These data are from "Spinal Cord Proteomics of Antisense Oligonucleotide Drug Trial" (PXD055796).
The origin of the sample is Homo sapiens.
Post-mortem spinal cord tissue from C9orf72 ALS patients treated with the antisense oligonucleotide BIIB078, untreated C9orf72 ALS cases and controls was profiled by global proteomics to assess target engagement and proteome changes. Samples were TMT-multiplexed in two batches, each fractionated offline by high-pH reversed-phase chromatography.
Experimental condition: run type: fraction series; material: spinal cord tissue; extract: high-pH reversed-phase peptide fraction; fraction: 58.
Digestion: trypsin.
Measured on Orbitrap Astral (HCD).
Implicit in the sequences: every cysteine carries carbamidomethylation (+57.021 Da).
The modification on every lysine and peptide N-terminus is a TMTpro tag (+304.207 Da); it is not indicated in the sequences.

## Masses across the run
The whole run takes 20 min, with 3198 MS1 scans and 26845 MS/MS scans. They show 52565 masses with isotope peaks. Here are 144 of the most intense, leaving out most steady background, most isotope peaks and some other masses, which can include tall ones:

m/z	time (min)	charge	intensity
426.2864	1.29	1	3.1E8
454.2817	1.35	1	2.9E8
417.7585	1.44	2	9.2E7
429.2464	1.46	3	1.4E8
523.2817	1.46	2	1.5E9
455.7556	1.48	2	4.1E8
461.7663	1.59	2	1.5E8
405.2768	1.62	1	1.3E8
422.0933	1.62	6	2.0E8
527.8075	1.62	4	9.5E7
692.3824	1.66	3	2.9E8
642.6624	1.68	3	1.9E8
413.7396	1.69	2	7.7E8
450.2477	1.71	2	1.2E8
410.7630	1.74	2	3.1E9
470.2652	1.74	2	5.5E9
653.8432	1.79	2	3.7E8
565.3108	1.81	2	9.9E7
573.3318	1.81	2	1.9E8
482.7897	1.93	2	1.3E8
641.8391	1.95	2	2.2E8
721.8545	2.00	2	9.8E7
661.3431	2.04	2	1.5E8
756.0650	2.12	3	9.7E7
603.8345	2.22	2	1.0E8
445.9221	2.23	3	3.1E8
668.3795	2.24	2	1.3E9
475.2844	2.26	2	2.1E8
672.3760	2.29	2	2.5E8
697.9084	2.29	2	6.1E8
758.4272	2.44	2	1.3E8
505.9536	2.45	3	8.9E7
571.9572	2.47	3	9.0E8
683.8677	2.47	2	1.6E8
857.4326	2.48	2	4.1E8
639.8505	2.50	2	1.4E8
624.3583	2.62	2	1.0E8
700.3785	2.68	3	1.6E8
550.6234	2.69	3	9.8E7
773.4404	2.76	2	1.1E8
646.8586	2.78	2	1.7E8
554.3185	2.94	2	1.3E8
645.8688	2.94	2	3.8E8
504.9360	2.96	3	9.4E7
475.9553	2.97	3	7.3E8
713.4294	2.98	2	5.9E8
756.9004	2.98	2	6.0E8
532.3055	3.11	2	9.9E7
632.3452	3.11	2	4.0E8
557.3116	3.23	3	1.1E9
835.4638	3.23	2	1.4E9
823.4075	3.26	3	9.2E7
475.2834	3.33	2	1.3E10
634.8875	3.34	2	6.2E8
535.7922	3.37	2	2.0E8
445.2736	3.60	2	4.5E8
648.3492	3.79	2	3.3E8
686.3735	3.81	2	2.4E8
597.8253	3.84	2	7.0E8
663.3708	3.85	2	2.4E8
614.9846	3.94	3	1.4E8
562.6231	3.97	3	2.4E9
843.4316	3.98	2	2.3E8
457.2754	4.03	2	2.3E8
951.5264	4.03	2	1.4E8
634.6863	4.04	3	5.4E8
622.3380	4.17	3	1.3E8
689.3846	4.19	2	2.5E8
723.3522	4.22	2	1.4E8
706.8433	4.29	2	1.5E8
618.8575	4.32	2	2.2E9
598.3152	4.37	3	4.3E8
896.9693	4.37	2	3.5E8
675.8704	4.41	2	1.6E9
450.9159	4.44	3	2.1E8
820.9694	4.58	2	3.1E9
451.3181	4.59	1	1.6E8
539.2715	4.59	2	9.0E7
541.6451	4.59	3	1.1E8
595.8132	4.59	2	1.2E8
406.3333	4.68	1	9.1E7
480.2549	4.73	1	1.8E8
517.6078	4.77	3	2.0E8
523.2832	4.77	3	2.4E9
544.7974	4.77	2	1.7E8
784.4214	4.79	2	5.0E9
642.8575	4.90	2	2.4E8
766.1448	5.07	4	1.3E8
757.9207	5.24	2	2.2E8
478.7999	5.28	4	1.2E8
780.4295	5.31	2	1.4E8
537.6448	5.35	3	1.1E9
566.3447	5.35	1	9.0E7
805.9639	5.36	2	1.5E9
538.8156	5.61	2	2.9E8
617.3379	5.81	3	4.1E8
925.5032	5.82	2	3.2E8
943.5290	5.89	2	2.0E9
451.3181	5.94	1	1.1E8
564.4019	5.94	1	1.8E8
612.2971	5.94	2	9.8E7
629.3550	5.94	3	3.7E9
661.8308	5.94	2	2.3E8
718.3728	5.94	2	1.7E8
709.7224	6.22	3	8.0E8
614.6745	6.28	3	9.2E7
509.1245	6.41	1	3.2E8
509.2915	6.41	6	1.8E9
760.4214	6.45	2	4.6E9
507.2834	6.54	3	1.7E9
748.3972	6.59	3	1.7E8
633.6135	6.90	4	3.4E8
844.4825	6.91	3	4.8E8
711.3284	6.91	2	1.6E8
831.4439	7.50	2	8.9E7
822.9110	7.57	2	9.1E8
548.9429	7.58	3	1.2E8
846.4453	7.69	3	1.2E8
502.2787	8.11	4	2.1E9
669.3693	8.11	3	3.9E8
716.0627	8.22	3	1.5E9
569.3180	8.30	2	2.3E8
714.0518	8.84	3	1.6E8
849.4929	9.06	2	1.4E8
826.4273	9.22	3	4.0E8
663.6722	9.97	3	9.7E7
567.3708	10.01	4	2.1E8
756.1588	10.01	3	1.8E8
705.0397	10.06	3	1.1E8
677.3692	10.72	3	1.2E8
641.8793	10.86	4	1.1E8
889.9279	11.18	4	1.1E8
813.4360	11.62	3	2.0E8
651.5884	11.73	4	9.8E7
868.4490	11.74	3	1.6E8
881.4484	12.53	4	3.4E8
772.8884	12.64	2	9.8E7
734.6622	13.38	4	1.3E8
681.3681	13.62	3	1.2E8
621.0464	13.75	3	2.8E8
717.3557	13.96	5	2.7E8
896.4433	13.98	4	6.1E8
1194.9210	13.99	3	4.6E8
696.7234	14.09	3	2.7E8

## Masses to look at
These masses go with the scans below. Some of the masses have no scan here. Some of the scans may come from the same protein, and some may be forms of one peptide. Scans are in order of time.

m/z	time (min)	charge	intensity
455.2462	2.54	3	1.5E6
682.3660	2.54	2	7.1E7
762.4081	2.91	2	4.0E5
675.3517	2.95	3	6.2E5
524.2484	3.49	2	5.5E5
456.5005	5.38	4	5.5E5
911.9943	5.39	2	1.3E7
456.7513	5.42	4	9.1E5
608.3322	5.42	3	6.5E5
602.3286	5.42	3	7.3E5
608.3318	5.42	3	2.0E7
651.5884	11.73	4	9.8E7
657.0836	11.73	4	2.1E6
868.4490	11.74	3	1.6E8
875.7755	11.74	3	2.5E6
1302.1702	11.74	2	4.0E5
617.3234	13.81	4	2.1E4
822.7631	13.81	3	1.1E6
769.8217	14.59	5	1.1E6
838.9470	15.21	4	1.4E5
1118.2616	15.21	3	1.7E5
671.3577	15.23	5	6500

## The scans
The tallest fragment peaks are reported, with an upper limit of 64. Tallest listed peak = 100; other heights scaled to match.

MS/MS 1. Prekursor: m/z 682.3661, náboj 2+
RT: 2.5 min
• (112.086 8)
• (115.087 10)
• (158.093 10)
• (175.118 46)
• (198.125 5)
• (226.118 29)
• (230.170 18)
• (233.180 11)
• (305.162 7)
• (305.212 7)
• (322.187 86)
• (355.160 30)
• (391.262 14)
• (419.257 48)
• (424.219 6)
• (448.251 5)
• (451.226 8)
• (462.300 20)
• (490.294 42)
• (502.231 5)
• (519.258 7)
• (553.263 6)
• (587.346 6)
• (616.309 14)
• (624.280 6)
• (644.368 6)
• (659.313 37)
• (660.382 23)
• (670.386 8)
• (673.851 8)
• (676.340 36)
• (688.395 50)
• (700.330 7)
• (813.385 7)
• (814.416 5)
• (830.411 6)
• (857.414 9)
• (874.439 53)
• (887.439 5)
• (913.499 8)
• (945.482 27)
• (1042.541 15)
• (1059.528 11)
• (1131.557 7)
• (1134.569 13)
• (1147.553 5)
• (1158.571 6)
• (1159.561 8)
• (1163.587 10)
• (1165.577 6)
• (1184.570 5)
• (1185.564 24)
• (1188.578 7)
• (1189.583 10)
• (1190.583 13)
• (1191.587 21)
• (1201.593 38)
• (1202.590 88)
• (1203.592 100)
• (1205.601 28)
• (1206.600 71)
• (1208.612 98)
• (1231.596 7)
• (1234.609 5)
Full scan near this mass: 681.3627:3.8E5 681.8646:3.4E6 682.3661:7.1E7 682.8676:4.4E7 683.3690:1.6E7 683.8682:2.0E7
Interpreted peaks: y1 +R = 175.118, y2 +F = 322.187, y3 +E = 451.226, y5 +PQ = 676.340, y7 +PT = 874.439, y8 +A = 945.482, b1 +N = 419.257, b2 +A = 490.294, b3 +P = 587.346, b4 +T = 688.395, b6 +PQ = 913.499, b7 +E = 1042.541, y1-NH3 = 158.093, y2-NH3 = 305.162, y5-NH3 = 659.313, y7-NH3 = 857.414, b4-H2O = 670.386, a1 = 391.262, a2 = 462.300, precursor-NH3++ = 673.851, internal PQ-CO = 198.125, internal PQ = 226.118, internal PQE = 355.160, internal PTPQ = 424.219, internal PQEF = 502.231, internal PTPQE = 553.263, internal PTPQEF = 700.330, imm. R-NH3 = 112.086, cleaved tag = 305.212
Possible peptides:
#1 NAPTPQEFR	99%

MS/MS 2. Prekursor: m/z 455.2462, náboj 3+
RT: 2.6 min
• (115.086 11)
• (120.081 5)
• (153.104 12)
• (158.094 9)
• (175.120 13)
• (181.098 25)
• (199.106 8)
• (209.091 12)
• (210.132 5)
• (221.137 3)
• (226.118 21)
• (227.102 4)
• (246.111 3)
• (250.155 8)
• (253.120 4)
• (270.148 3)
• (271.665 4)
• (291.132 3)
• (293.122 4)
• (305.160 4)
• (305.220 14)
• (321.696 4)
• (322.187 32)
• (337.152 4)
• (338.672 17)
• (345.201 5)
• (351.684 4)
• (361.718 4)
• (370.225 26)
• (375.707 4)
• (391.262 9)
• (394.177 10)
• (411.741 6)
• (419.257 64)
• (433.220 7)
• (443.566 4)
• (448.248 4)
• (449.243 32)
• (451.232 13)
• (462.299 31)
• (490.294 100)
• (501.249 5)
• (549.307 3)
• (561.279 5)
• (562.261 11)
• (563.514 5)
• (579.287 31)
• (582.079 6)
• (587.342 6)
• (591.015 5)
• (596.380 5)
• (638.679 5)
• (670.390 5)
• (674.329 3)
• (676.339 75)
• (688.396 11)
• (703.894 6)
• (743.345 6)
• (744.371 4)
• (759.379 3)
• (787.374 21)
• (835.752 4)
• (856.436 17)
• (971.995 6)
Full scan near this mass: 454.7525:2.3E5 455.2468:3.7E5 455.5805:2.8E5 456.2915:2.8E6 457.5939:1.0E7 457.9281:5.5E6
Same neutral mass as scan 1, at another charge and at about the same time. The peaks in common include that scan's b1, b2, b3, b4, y1, y2, y3 and y5.
Interpreted peaks: y1 +R = 175.120, y2 +F = 322.187, y3 +E = 451.232, y3++ = 226.118, y4 +Q = 579.287, y5 +P = 676.339, y5++ = 338.672, b1 +N = 419.257, b2 +A = 490.294, b3 +P = 587.342, b4 +T = 688.396, y1-NH3 = 158.094, y2-NH3 = 305.160, y3-H2O = 433.220, y4-H2O = 561.279, y4-NH3 = 562.261, y6-H2O = 759.379, y7-H2O = 856.436, b4-H2O = 670.390, a1 = 391.262, a2 = 462.299, precursor-H2O+++ = 449.243, internal PT-H2O = 181.098, internal PT = 199.106, imm. F = 120.081
Possible peptides:
#1 NAPTPQEFR	99%

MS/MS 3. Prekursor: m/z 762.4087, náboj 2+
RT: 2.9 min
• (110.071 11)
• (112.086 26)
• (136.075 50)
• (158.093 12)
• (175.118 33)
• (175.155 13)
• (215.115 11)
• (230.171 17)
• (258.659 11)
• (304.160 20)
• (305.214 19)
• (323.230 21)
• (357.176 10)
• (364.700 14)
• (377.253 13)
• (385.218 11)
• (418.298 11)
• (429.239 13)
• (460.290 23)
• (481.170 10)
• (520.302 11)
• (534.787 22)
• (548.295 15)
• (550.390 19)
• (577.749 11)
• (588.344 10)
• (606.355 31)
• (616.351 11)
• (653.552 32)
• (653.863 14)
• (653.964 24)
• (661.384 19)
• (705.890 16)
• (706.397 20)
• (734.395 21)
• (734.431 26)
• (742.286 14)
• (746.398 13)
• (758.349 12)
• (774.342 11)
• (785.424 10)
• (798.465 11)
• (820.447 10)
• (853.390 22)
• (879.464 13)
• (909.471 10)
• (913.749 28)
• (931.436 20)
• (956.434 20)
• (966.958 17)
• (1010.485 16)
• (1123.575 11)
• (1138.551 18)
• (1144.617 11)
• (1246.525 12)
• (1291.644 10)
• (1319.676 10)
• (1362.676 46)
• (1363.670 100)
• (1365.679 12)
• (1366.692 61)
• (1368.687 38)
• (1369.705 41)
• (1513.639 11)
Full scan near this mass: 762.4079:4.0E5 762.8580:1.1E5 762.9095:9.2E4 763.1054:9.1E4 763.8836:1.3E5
Interpreted peaks: y1 +R = 175.118, y8 = 879.464, b3 +GGE = 548.295, b5 +PT = 746.398, b6 +Y = 909.471, y1-NH3 = 158.093, y2-NH3 = 215.115, y4-NH3 = 385.218, a3 = 520.302, imm. R-NH3 = 112.086, imm. Y = 136.075, cleaved tag = 305.214
Possible peptides:
#1 GGEPTYNVAVGR	75%

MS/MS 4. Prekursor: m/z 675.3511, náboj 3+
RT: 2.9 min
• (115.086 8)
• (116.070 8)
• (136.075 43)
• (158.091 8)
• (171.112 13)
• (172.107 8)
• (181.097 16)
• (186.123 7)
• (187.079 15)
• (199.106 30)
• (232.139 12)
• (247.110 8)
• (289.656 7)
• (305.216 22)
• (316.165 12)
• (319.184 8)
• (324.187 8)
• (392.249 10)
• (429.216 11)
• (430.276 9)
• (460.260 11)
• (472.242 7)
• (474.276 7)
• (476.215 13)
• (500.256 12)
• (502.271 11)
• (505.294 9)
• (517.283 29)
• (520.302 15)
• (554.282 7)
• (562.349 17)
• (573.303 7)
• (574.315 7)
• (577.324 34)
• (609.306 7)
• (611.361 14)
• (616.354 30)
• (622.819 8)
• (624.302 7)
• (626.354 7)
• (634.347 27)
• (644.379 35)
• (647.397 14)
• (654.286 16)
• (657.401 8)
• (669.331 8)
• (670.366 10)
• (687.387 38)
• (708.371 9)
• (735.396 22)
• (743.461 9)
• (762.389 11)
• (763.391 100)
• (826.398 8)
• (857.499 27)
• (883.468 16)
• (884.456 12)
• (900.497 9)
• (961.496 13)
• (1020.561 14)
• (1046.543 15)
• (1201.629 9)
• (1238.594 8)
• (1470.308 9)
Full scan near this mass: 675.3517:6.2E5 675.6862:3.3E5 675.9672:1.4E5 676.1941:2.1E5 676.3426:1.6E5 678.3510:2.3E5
Interpreted peaks: y2 +GR = 232.139, y4 +R(+0.98)A = 460.260, y5 +G = 517.283, y6 +V = 616.354, y7 +A = 687.387, y9 +NV = 900.497, b1 +S = 392.249, b2 +Q = 520.302, b3 +G = 577.324, b4 +G = 634.347, b5 +E = 763.391, b7 +PT = 961.496, b9 +YN = 1238.594, y1-NH3 = 158.091, y5-NH3 = 500.256, y7-NH3 = 670.366, y9-NH3 = 883.468, y10-NH3 = 1046.543, y12-NH3++ = 622.819, a5 = 735.396, internal VA = 171.112, internal PT-H2O = 181.097, internal PT = 199.106, internal PTYN = 476.215, imm. Y = 136.075, cleaved tag = 305.216
Possible peptides:
#1 SQGGEPTYNVAVGR(+0.98)AGR	90%

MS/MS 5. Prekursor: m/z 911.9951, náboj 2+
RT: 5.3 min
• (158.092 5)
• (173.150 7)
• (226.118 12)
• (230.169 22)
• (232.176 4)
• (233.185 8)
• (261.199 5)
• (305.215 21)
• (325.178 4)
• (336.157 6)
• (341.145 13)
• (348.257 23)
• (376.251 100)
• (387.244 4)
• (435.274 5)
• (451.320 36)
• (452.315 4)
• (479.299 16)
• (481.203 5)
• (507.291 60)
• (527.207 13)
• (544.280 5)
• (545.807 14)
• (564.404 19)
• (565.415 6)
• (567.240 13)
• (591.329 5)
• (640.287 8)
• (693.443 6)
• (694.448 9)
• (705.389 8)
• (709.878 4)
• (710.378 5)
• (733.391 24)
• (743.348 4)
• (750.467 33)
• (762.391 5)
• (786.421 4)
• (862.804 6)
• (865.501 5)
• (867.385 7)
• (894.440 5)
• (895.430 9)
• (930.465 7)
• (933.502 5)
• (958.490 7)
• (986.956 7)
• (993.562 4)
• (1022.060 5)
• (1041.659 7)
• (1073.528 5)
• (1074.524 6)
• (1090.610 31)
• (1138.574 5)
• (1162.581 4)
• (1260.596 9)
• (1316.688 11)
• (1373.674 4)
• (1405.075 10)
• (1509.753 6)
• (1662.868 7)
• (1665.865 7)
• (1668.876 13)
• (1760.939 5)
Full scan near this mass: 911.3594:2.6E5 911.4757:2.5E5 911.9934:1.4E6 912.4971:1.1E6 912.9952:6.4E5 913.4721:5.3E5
Interpreted peaks: y1 +K = 451.320, y2 +L = 564.404, y3 +E = 693.443, y4 +G = 750.467, y5 +D = 865.501, y6 +Q = 993.562, y7 +P = 1090.610, y7++ = 545.807, y9 +PE = 1316.688, b1 +A = 376.251, b2 +M = 507.291, b4 +PE = 733.391, b6 +PQ = 958.490, b7 +D = 1073.528, a1 = 348.257, a2 = 479.299, a4 = 705.389, internal PQ = 226.118, internal PQD = 341.145, internal PQDGE = 527.207, internal PEPQD = 567.240, cleaved tag = 305.215, b7 iso1 = 1074.524
Possible peptides:
#1 AMPEPQDGELK	99%

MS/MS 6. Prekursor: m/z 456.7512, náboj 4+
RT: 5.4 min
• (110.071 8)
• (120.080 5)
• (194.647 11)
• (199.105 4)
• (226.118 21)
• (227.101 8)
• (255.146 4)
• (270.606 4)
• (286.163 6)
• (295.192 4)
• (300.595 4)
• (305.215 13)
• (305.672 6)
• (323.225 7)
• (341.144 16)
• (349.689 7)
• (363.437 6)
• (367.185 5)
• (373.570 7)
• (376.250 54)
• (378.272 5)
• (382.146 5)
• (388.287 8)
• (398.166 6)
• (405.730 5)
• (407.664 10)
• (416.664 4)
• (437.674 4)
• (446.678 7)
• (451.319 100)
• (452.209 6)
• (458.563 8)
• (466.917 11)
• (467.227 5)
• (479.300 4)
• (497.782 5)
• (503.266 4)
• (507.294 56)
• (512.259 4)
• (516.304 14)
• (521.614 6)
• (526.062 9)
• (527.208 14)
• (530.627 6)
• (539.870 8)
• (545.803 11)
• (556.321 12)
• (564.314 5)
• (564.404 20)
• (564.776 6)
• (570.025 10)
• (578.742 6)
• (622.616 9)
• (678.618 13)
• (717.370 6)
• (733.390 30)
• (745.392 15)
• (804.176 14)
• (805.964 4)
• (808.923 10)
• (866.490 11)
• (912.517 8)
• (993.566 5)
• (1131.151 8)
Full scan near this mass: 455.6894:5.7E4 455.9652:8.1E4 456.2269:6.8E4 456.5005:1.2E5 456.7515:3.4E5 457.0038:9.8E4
Interpreted peaks: y1 +K = 451.319, y2 +L = 564.404, y6 = 993.566, y7++ +P = 545.803, b1 +A = 376.250, b2 +M = 507.294, b4 +PE = 733.390, a2 = 479.300, internal PQD = 341.144, internal PQDG = 398.166, internal PQDGE = 527.208, cleaved tag = 305.215
Possible peptides:
#1 AMPEPQDGELK with an M+1 precursor	99%

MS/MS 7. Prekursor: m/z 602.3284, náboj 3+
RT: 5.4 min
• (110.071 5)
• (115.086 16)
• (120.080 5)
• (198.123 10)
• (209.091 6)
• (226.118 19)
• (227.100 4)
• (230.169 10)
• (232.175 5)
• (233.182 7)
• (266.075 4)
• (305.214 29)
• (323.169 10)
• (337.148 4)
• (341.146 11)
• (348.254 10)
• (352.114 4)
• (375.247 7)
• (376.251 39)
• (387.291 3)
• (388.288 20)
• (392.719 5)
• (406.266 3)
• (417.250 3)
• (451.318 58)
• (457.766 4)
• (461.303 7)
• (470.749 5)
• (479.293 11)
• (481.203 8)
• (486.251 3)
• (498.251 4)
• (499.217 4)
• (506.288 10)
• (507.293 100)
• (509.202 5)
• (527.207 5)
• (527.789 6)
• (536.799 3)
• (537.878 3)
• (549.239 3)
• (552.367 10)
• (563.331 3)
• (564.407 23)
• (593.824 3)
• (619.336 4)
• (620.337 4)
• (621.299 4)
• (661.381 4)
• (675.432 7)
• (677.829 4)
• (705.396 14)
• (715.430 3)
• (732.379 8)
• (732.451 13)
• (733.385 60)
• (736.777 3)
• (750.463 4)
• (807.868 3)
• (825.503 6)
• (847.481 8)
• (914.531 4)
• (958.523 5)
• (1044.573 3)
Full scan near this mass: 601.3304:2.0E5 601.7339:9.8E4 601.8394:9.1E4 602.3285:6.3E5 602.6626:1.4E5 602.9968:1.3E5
Relative to scan 5, this peptide measures about 18.01 Da lighter. The peaks in common include scan 5's b1, b2, b4, y1 and y2. Moved by the same mass, divided by the ion's charge: that scan's y3 to 675.432, y4 to 732.451, y5 to 847.481, y7++ to 536.799.
Interpreted peaks: y1 +K = 451.318, y2 +L = 564.407, y3 +E(-18.01) = 675.432, y4 +G = 732.451, y5 +D = 847.481, y7++ +PQ = 536.799, b1 +A = 376.251, b2 +M = 507.293, b4 +PE = 733.385, y4-NH3 = 715.430, y6-NH3 = 958.523, y7-H2O++ = 527.789, a1 = 348.254, a2 = 479.293, internal PQ-CO = 198.123, internal PE-H2O = 209.091, internal PQ = 226.118, internal PE = 227.100, internal PQD = 341.146, cleaved tag = 305.214
Possible peptides:
#1 AMPEPQDGE(-18.01)LK	85%

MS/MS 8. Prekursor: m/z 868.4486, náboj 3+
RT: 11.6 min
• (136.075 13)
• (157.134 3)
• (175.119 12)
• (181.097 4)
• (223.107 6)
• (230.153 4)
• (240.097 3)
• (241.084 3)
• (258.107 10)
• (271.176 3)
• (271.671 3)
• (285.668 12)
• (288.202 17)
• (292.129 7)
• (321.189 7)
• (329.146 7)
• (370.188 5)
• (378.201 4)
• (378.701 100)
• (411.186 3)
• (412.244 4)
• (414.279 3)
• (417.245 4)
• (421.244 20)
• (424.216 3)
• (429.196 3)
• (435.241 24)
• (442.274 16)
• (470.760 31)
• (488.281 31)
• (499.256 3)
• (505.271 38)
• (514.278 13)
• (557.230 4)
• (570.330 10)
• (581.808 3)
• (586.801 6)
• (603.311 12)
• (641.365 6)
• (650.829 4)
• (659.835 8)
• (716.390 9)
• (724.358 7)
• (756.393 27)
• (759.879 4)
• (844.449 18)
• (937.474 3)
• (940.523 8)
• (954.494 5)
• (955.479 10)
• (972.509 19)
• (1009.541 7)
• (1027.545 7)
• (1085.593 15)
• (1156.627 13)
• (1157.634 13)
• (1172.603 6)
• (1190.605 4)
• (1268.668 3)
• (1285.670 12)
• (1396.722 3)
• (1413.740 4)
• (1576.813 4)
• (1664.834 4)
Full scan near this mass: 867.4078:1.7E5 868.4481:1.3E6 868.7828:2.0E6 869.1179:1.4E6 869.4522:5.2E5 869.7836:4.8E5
Interpreted peaks: y1 +R = 175.119, y2 +L = 288.202, y3 +E = 417.245, y4 +A = 488.281, y5 +D = 603.311, y6 +L = 716.390, y7 +Q = 844.449, y8 +Q = 972.509, y9 +I = 1085.593, y10 +A = 1156.627, y11 +E = 1285.670, y12 +Q = 1413.740, b1 +H = 442.274, b2 +Q = 570.330, b2++ = 285.668, b3 +A = 641.365, b3++ = 321.189, b4 +D = 756.393, b4++ = 378.701, b5++ +I = 435.241, b6 +A = 940.523, b6++ = 470.760, b7 +S = 1027.545, b7++ = 514.278, b8 +Y = 1190.605, b9++ +Q = 659.835, b10++ +E = 724.358, b11++ +A = 759.879, y2-NH3 = 271.176, y8-H2O = 954.494, y8-NH3 = 955.479, b4-NH3++ = 370.188, b7-H2O = 1009.541, b7-H2O++ = 505.271, b8-H2O = 1172.603, b8-H2O++ = 586.801, b9-H2O++ = 650.829, a1 = 414.279, internal QE-H2O = 240.097, internal QE = 258.107, internal YQ = 292.129, internal QEA = 329.146, internal LDAE = 429.196, imm. Y = 136.075, y10 iso1 = 1157.634
Possible peptides:
#1 HQADIASYQEAIQQLDAELR	99%

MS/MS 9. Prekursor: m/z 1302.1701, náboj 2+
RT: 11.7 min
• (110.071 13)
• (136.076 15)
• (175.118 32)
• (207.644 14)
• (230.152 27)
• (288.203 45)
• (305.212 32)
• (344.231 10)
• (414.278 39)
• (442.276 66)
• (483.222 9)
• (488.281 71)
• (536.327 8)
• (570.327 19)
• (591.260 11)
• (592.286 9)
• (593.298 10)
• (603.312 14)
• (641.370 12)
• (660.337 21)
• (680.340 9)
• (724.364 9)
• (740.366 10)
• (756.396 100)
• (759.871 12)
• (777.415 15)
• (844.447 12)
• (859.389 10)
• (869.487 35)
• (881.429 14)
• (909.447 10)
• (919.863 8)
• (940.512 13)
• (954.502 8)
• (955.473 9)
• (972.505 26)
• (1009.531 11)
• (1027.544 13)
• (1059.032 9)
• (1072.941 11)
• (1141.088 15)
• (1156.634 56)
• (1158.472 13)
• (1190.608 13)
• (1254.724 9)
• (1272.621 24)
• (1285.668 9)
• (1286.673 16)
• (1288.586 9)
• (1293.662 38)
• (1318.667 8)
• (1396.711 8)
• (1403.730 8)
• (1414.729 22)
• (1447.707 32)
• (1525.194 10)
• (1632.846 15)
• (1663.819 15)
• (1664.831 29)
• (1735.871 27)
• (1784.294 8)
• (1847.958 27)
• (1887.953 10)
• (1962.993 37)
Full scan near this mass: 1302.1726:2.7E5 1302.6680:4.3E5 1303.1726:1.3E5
The same neutral mass as scan 8, in a different charge state and at about the same time. Recurring here: scan 8's y1, y2, y4, y5, y7, y8, y10 and y11.
Interpreted peaks: y1 +R = 175.118, y2 +L = 288.203, y4 +AE = 488.281, y5 +D = 603.312, y7 +QL = 844.447, y8 +Q = 972.505, y10 +AI = 1156.634, y11 +E = 1285.668, y14 +SYQ = 1663.819, y16 +IA = 1847.958, y17 +D = 1962.993, b1 +H = 442.276, b2 +Q = 570.327, b3 +A = 641.370, b4 +D = 756.396, b5 +I = 869.487, b6 +A = 940.512, b7 +S = 1027.544, b8 +Y = 1190.608, b9 +Q = 1318.667, b10 +E = 1447.707, b10++ = 724.364, b11++ +A = 759.871, b14 +IQQ = 1887.953, y8-H2O = 954.502, y8-NH3 = 955.473, y12-NH3 = 1396.711, b7-H2O = 1009.531, a1 = 414.278, precursor-NH3++ = 1293.662, imm. H = 110.071, imm. Y = 136.076, cleaved tag = 305.212, y14 iso1 = 1664.831
Possible peptides:
#1 HQADIASYQEAIQQLDAELR	99%

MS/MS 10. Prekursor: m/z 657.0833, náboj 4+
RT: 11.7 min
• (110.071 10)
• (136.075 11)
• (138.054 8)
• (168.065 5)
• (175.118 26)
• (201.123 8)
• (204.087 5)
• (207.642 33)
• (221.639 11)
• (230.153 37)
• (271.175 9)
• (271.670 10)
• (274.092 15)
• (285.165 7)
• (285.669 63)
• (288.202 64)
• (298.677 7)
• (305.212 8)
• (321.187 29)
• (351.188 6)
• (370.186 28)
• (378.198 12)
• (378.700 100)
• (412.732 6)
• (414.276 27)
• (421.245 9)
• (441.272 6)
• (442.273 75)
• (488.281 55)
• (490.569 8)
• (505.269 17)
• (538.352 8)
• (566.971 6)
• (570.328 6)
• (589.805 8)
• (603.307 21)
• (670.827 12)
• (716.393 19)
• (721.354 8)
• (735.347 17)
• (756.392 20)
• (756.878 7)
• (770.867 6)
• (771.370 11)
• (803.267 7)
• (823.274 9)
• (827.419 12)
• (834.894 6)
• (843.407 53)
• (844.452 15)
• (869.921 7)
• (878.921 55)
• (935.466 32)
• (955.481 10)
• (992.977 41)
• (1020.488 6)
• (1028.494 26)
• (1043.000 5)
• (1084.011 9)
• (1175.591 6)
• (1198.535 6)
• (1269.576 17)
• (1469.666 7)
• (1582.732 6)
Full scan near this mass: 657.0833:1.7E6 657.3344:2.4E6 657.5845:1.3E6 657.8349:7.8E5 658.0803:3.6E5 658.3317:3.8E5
Relative to scan 9, the neutral mass is about 21.98 Da heavier. Shared peaks include that scan's b1, b2, b4, y1, y2, y4, y5 and y7. Shifted by that mass, divided by the ion's charge: that scan's b10++ to 735.347, b11++ to 770.867.
Interpreted peaks: y1 +R = 175.118, y2 +L = 288.202, y4 +AE = 488.281, y5 +D = 603.307, y6 +L = 716.393, y7 +Q = 844.452, y14++ = 843.407, y15++ +A = 878.921, y16++ +I = 935.466, y17++ +D = 992.977, y18++ +A = 1028.494, b1 +H = 442.273, b1++ = 221.639, b2 +Q = 570.328, b2++ = 285.669, b3++ +A = 321.187, b4 +D = 756.392, b4++ = 378.700, b10++ = 735.347, b11++ +A = 770.867, y2-NH3 = 271.175, y14-NH3++ = 834.894, y15-H2O++ = 869.921, y19-NH3++ = 1084.011, b4-NH3++ = 370.186, b7-H2O++ = 505.269, a1 = 414.276, imm. H = 110.071, imm. Y = 136.075, cleaved tag = 305.212, b11++ iso1 = 771.370
Possible peptides:
#1 HQADIASYQEAIQQLDAELR and a sodium ion in place of a proton (+21.982 Da), position not fixed by the fragments	90%

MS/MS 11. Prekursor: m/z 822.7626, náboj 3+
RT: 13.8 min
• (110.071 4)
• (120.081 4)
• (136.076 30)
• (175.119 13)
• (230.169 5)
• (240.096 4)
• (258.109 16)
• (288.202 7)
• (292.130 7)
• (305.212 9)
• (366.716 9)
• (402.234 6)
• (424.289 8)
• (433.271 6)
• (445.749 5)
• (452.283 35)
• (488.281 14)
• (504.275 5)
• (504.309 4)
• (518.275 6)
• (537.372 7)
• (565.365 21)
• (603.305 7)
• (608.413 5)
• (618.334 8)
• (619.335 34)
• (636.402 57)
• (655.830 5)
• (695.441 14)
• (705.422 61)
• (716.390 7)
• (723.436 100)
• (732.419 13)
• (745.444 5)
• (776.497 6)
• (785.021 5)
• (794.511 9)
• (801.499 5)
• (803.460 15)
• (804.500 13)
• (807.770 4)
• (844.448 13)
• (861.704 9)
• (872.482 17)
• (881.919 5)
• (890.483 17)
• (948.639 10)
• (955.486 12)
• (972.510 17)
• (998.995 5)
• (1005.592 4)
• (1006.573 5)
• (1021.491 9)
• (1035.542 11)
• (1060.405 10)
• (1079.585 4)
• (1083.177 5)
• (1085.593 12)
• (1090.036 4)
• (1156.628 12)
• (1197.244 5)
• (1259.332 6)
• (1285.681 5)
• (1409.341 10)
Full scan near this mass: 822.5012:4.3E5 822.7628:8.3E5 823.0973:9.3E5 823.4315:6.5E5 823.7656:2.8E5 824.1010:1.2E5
Against scan 8, this peptide measures about 137.06 Da lighter. The peaks in common include that scan's y4, y5, y6, y7, y8, y9, y10 and y11. Shifted by that mass: that scan's b2 to 433.271 (b1 here), b3 to 504.309 (b2 here), b4 to 619.335 (b3 here), b6 to 803.460 (b5 here), b7 to 890.483 (b6 here).
Interpreted peaks: y1 +R = 175.119, y2 +L = 288.202, y4 +AE = 488.281, y5 +D = 603.305, y6 +L = 716.390, y7 +Q = 844.448, y8 +Q = 972.510, y9 +I = 1085.593, y10 +A = 1156.628, y11 +E = 1285.681, b1 +Q = 433.271, b2 +A = 504.309, b3 +D = 619.335, b4 +I = 732.419, b5 +A = 803.460, b6 +S = 890.483, y8-NH3 = 955.486, b6-H2O = 872.482, b7-H2O = 1035.542, imm. Y = 136.076, cleaved tag = 305.212
Possible peptides:
#1 QADIASYQEAIQQLDAELR	99%

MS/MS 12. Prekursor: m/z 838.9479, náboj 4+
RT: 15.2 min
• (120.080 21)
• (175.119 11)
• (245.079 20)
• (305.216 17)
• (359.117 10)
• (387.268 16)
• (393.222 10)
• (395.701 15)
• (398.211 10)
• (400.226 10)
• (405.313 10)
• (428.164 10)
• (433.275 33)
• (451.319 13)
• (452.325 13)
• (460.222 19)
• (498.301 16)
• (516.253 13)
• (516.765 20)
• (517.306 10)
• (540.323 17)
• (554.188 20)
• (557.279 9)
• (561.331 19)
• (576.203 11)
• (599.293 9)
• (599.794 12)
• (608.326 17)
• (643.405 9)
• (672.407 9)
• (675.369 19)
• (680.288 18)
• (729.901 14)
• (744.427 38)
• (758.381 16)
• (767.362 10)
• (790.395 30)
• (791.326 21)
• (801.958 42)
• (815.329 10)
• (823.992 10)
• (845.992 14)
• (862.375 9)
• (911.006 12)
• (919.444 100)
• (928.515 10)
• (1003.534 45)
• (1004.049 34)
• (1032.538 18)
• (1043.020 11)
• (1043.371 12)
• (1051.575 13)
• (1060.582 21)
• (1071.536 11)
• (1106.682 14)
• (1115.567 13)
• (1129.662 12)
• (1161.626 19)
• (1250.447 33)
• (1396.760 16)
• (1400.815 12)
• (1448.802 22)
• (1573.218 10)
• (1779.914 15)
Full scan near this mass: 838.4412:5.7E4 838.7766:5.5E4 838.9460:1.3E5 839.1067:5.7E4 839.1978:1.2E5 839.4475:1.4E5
Interpreted peaks: y1 +R = 175.119, y3 +VL = 387.268, y6 +EID = 744.427, y12++ = 845.992, y15++ +ADE = 1003.534, b1 +Q = 433.275, b2 +Q = 561.331, b3 +N = 675.369, b4 +D = 790.395, b5 +E = 919.444, b6 +L = 1032.538, y11-NH3++ = 801.958, y16-NH3++ = 1051.575, b7-H2O = 1115.567, internal NDE = 359.117, cleaved tag = 305.216
Possible peptides:
#1 QQNDELTTLADEAQSLKDEIDVLR	90%

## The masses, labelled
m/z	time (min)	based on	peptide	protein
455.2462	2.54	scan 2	NAPTPQEFR	NCAM1
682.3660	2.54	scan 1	NAPTPQEFR	NCAM1
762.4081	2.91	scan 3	GGEPTYNVAVGR (uncertain)	PFN2, if the peptide is right
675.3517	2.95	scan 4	SQGGEPTYNVAVGR(+0.98)AGR	PFN2
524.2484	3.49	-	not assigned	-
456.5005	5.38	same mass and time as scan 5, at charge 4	AMPEPQDGELK	VAT1L
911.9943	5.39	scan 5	AMPEPQDGELK	VAT1L
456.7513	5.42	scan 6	AMPEPQDGELK with an M+1 precursor	VAT1L
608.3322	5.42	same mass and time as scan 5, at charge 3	AMPEPQDGELK	VAT1L
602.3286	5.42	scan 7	AMPEPQDGE(-18.01)LK	VAT1L
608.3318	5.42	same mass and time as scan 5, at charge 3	AMPEPQDGELK	VAT1L
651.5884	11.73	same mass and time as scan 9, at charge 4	HQADIASYQEAIQQLDAELR	NEFH
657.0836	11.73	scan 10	HQADIASYQEAIQQLDAELR and a sodium ion in place of a proton (+21.982 Da), position not fixed by the fragments	NEFH
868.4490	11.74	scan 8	HQADIASYQEAIQQLDAELR	NEFH
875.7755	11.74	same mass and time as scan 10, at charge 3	HQADIASYQEAIQQLDAELR with a sodium ion in place of a proton (+21.982 Da) (unlocalised)	NEFH
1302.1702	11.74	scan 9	HQADIASYQEAIQQLDAELR	NEFH
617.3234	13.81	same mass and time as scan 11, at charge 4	QADIASYQEAIQQLDAELR	NEFH
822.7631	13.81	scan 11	QADIASYQEAIQQLDAELR	NEFH
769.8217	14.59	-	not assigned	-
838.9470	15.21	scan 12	QQNDELTTLADEAQSLKDEIDVLR	HOOK3
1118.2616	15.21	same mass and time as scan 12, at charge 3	QQNDELTTLADEAQSLKDEIDVLR	HOOK3
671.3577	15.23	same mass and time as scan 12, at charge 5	QQNDELTTLADEAQSLKDEIDVLR	HOOK3

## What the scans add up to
- Scans 8, 9, 10 and 11: 2 peptides of Neurofilament heavy polypeptide (NEFH, P12036). These scans cover residues 353-372 of its 1020 residues.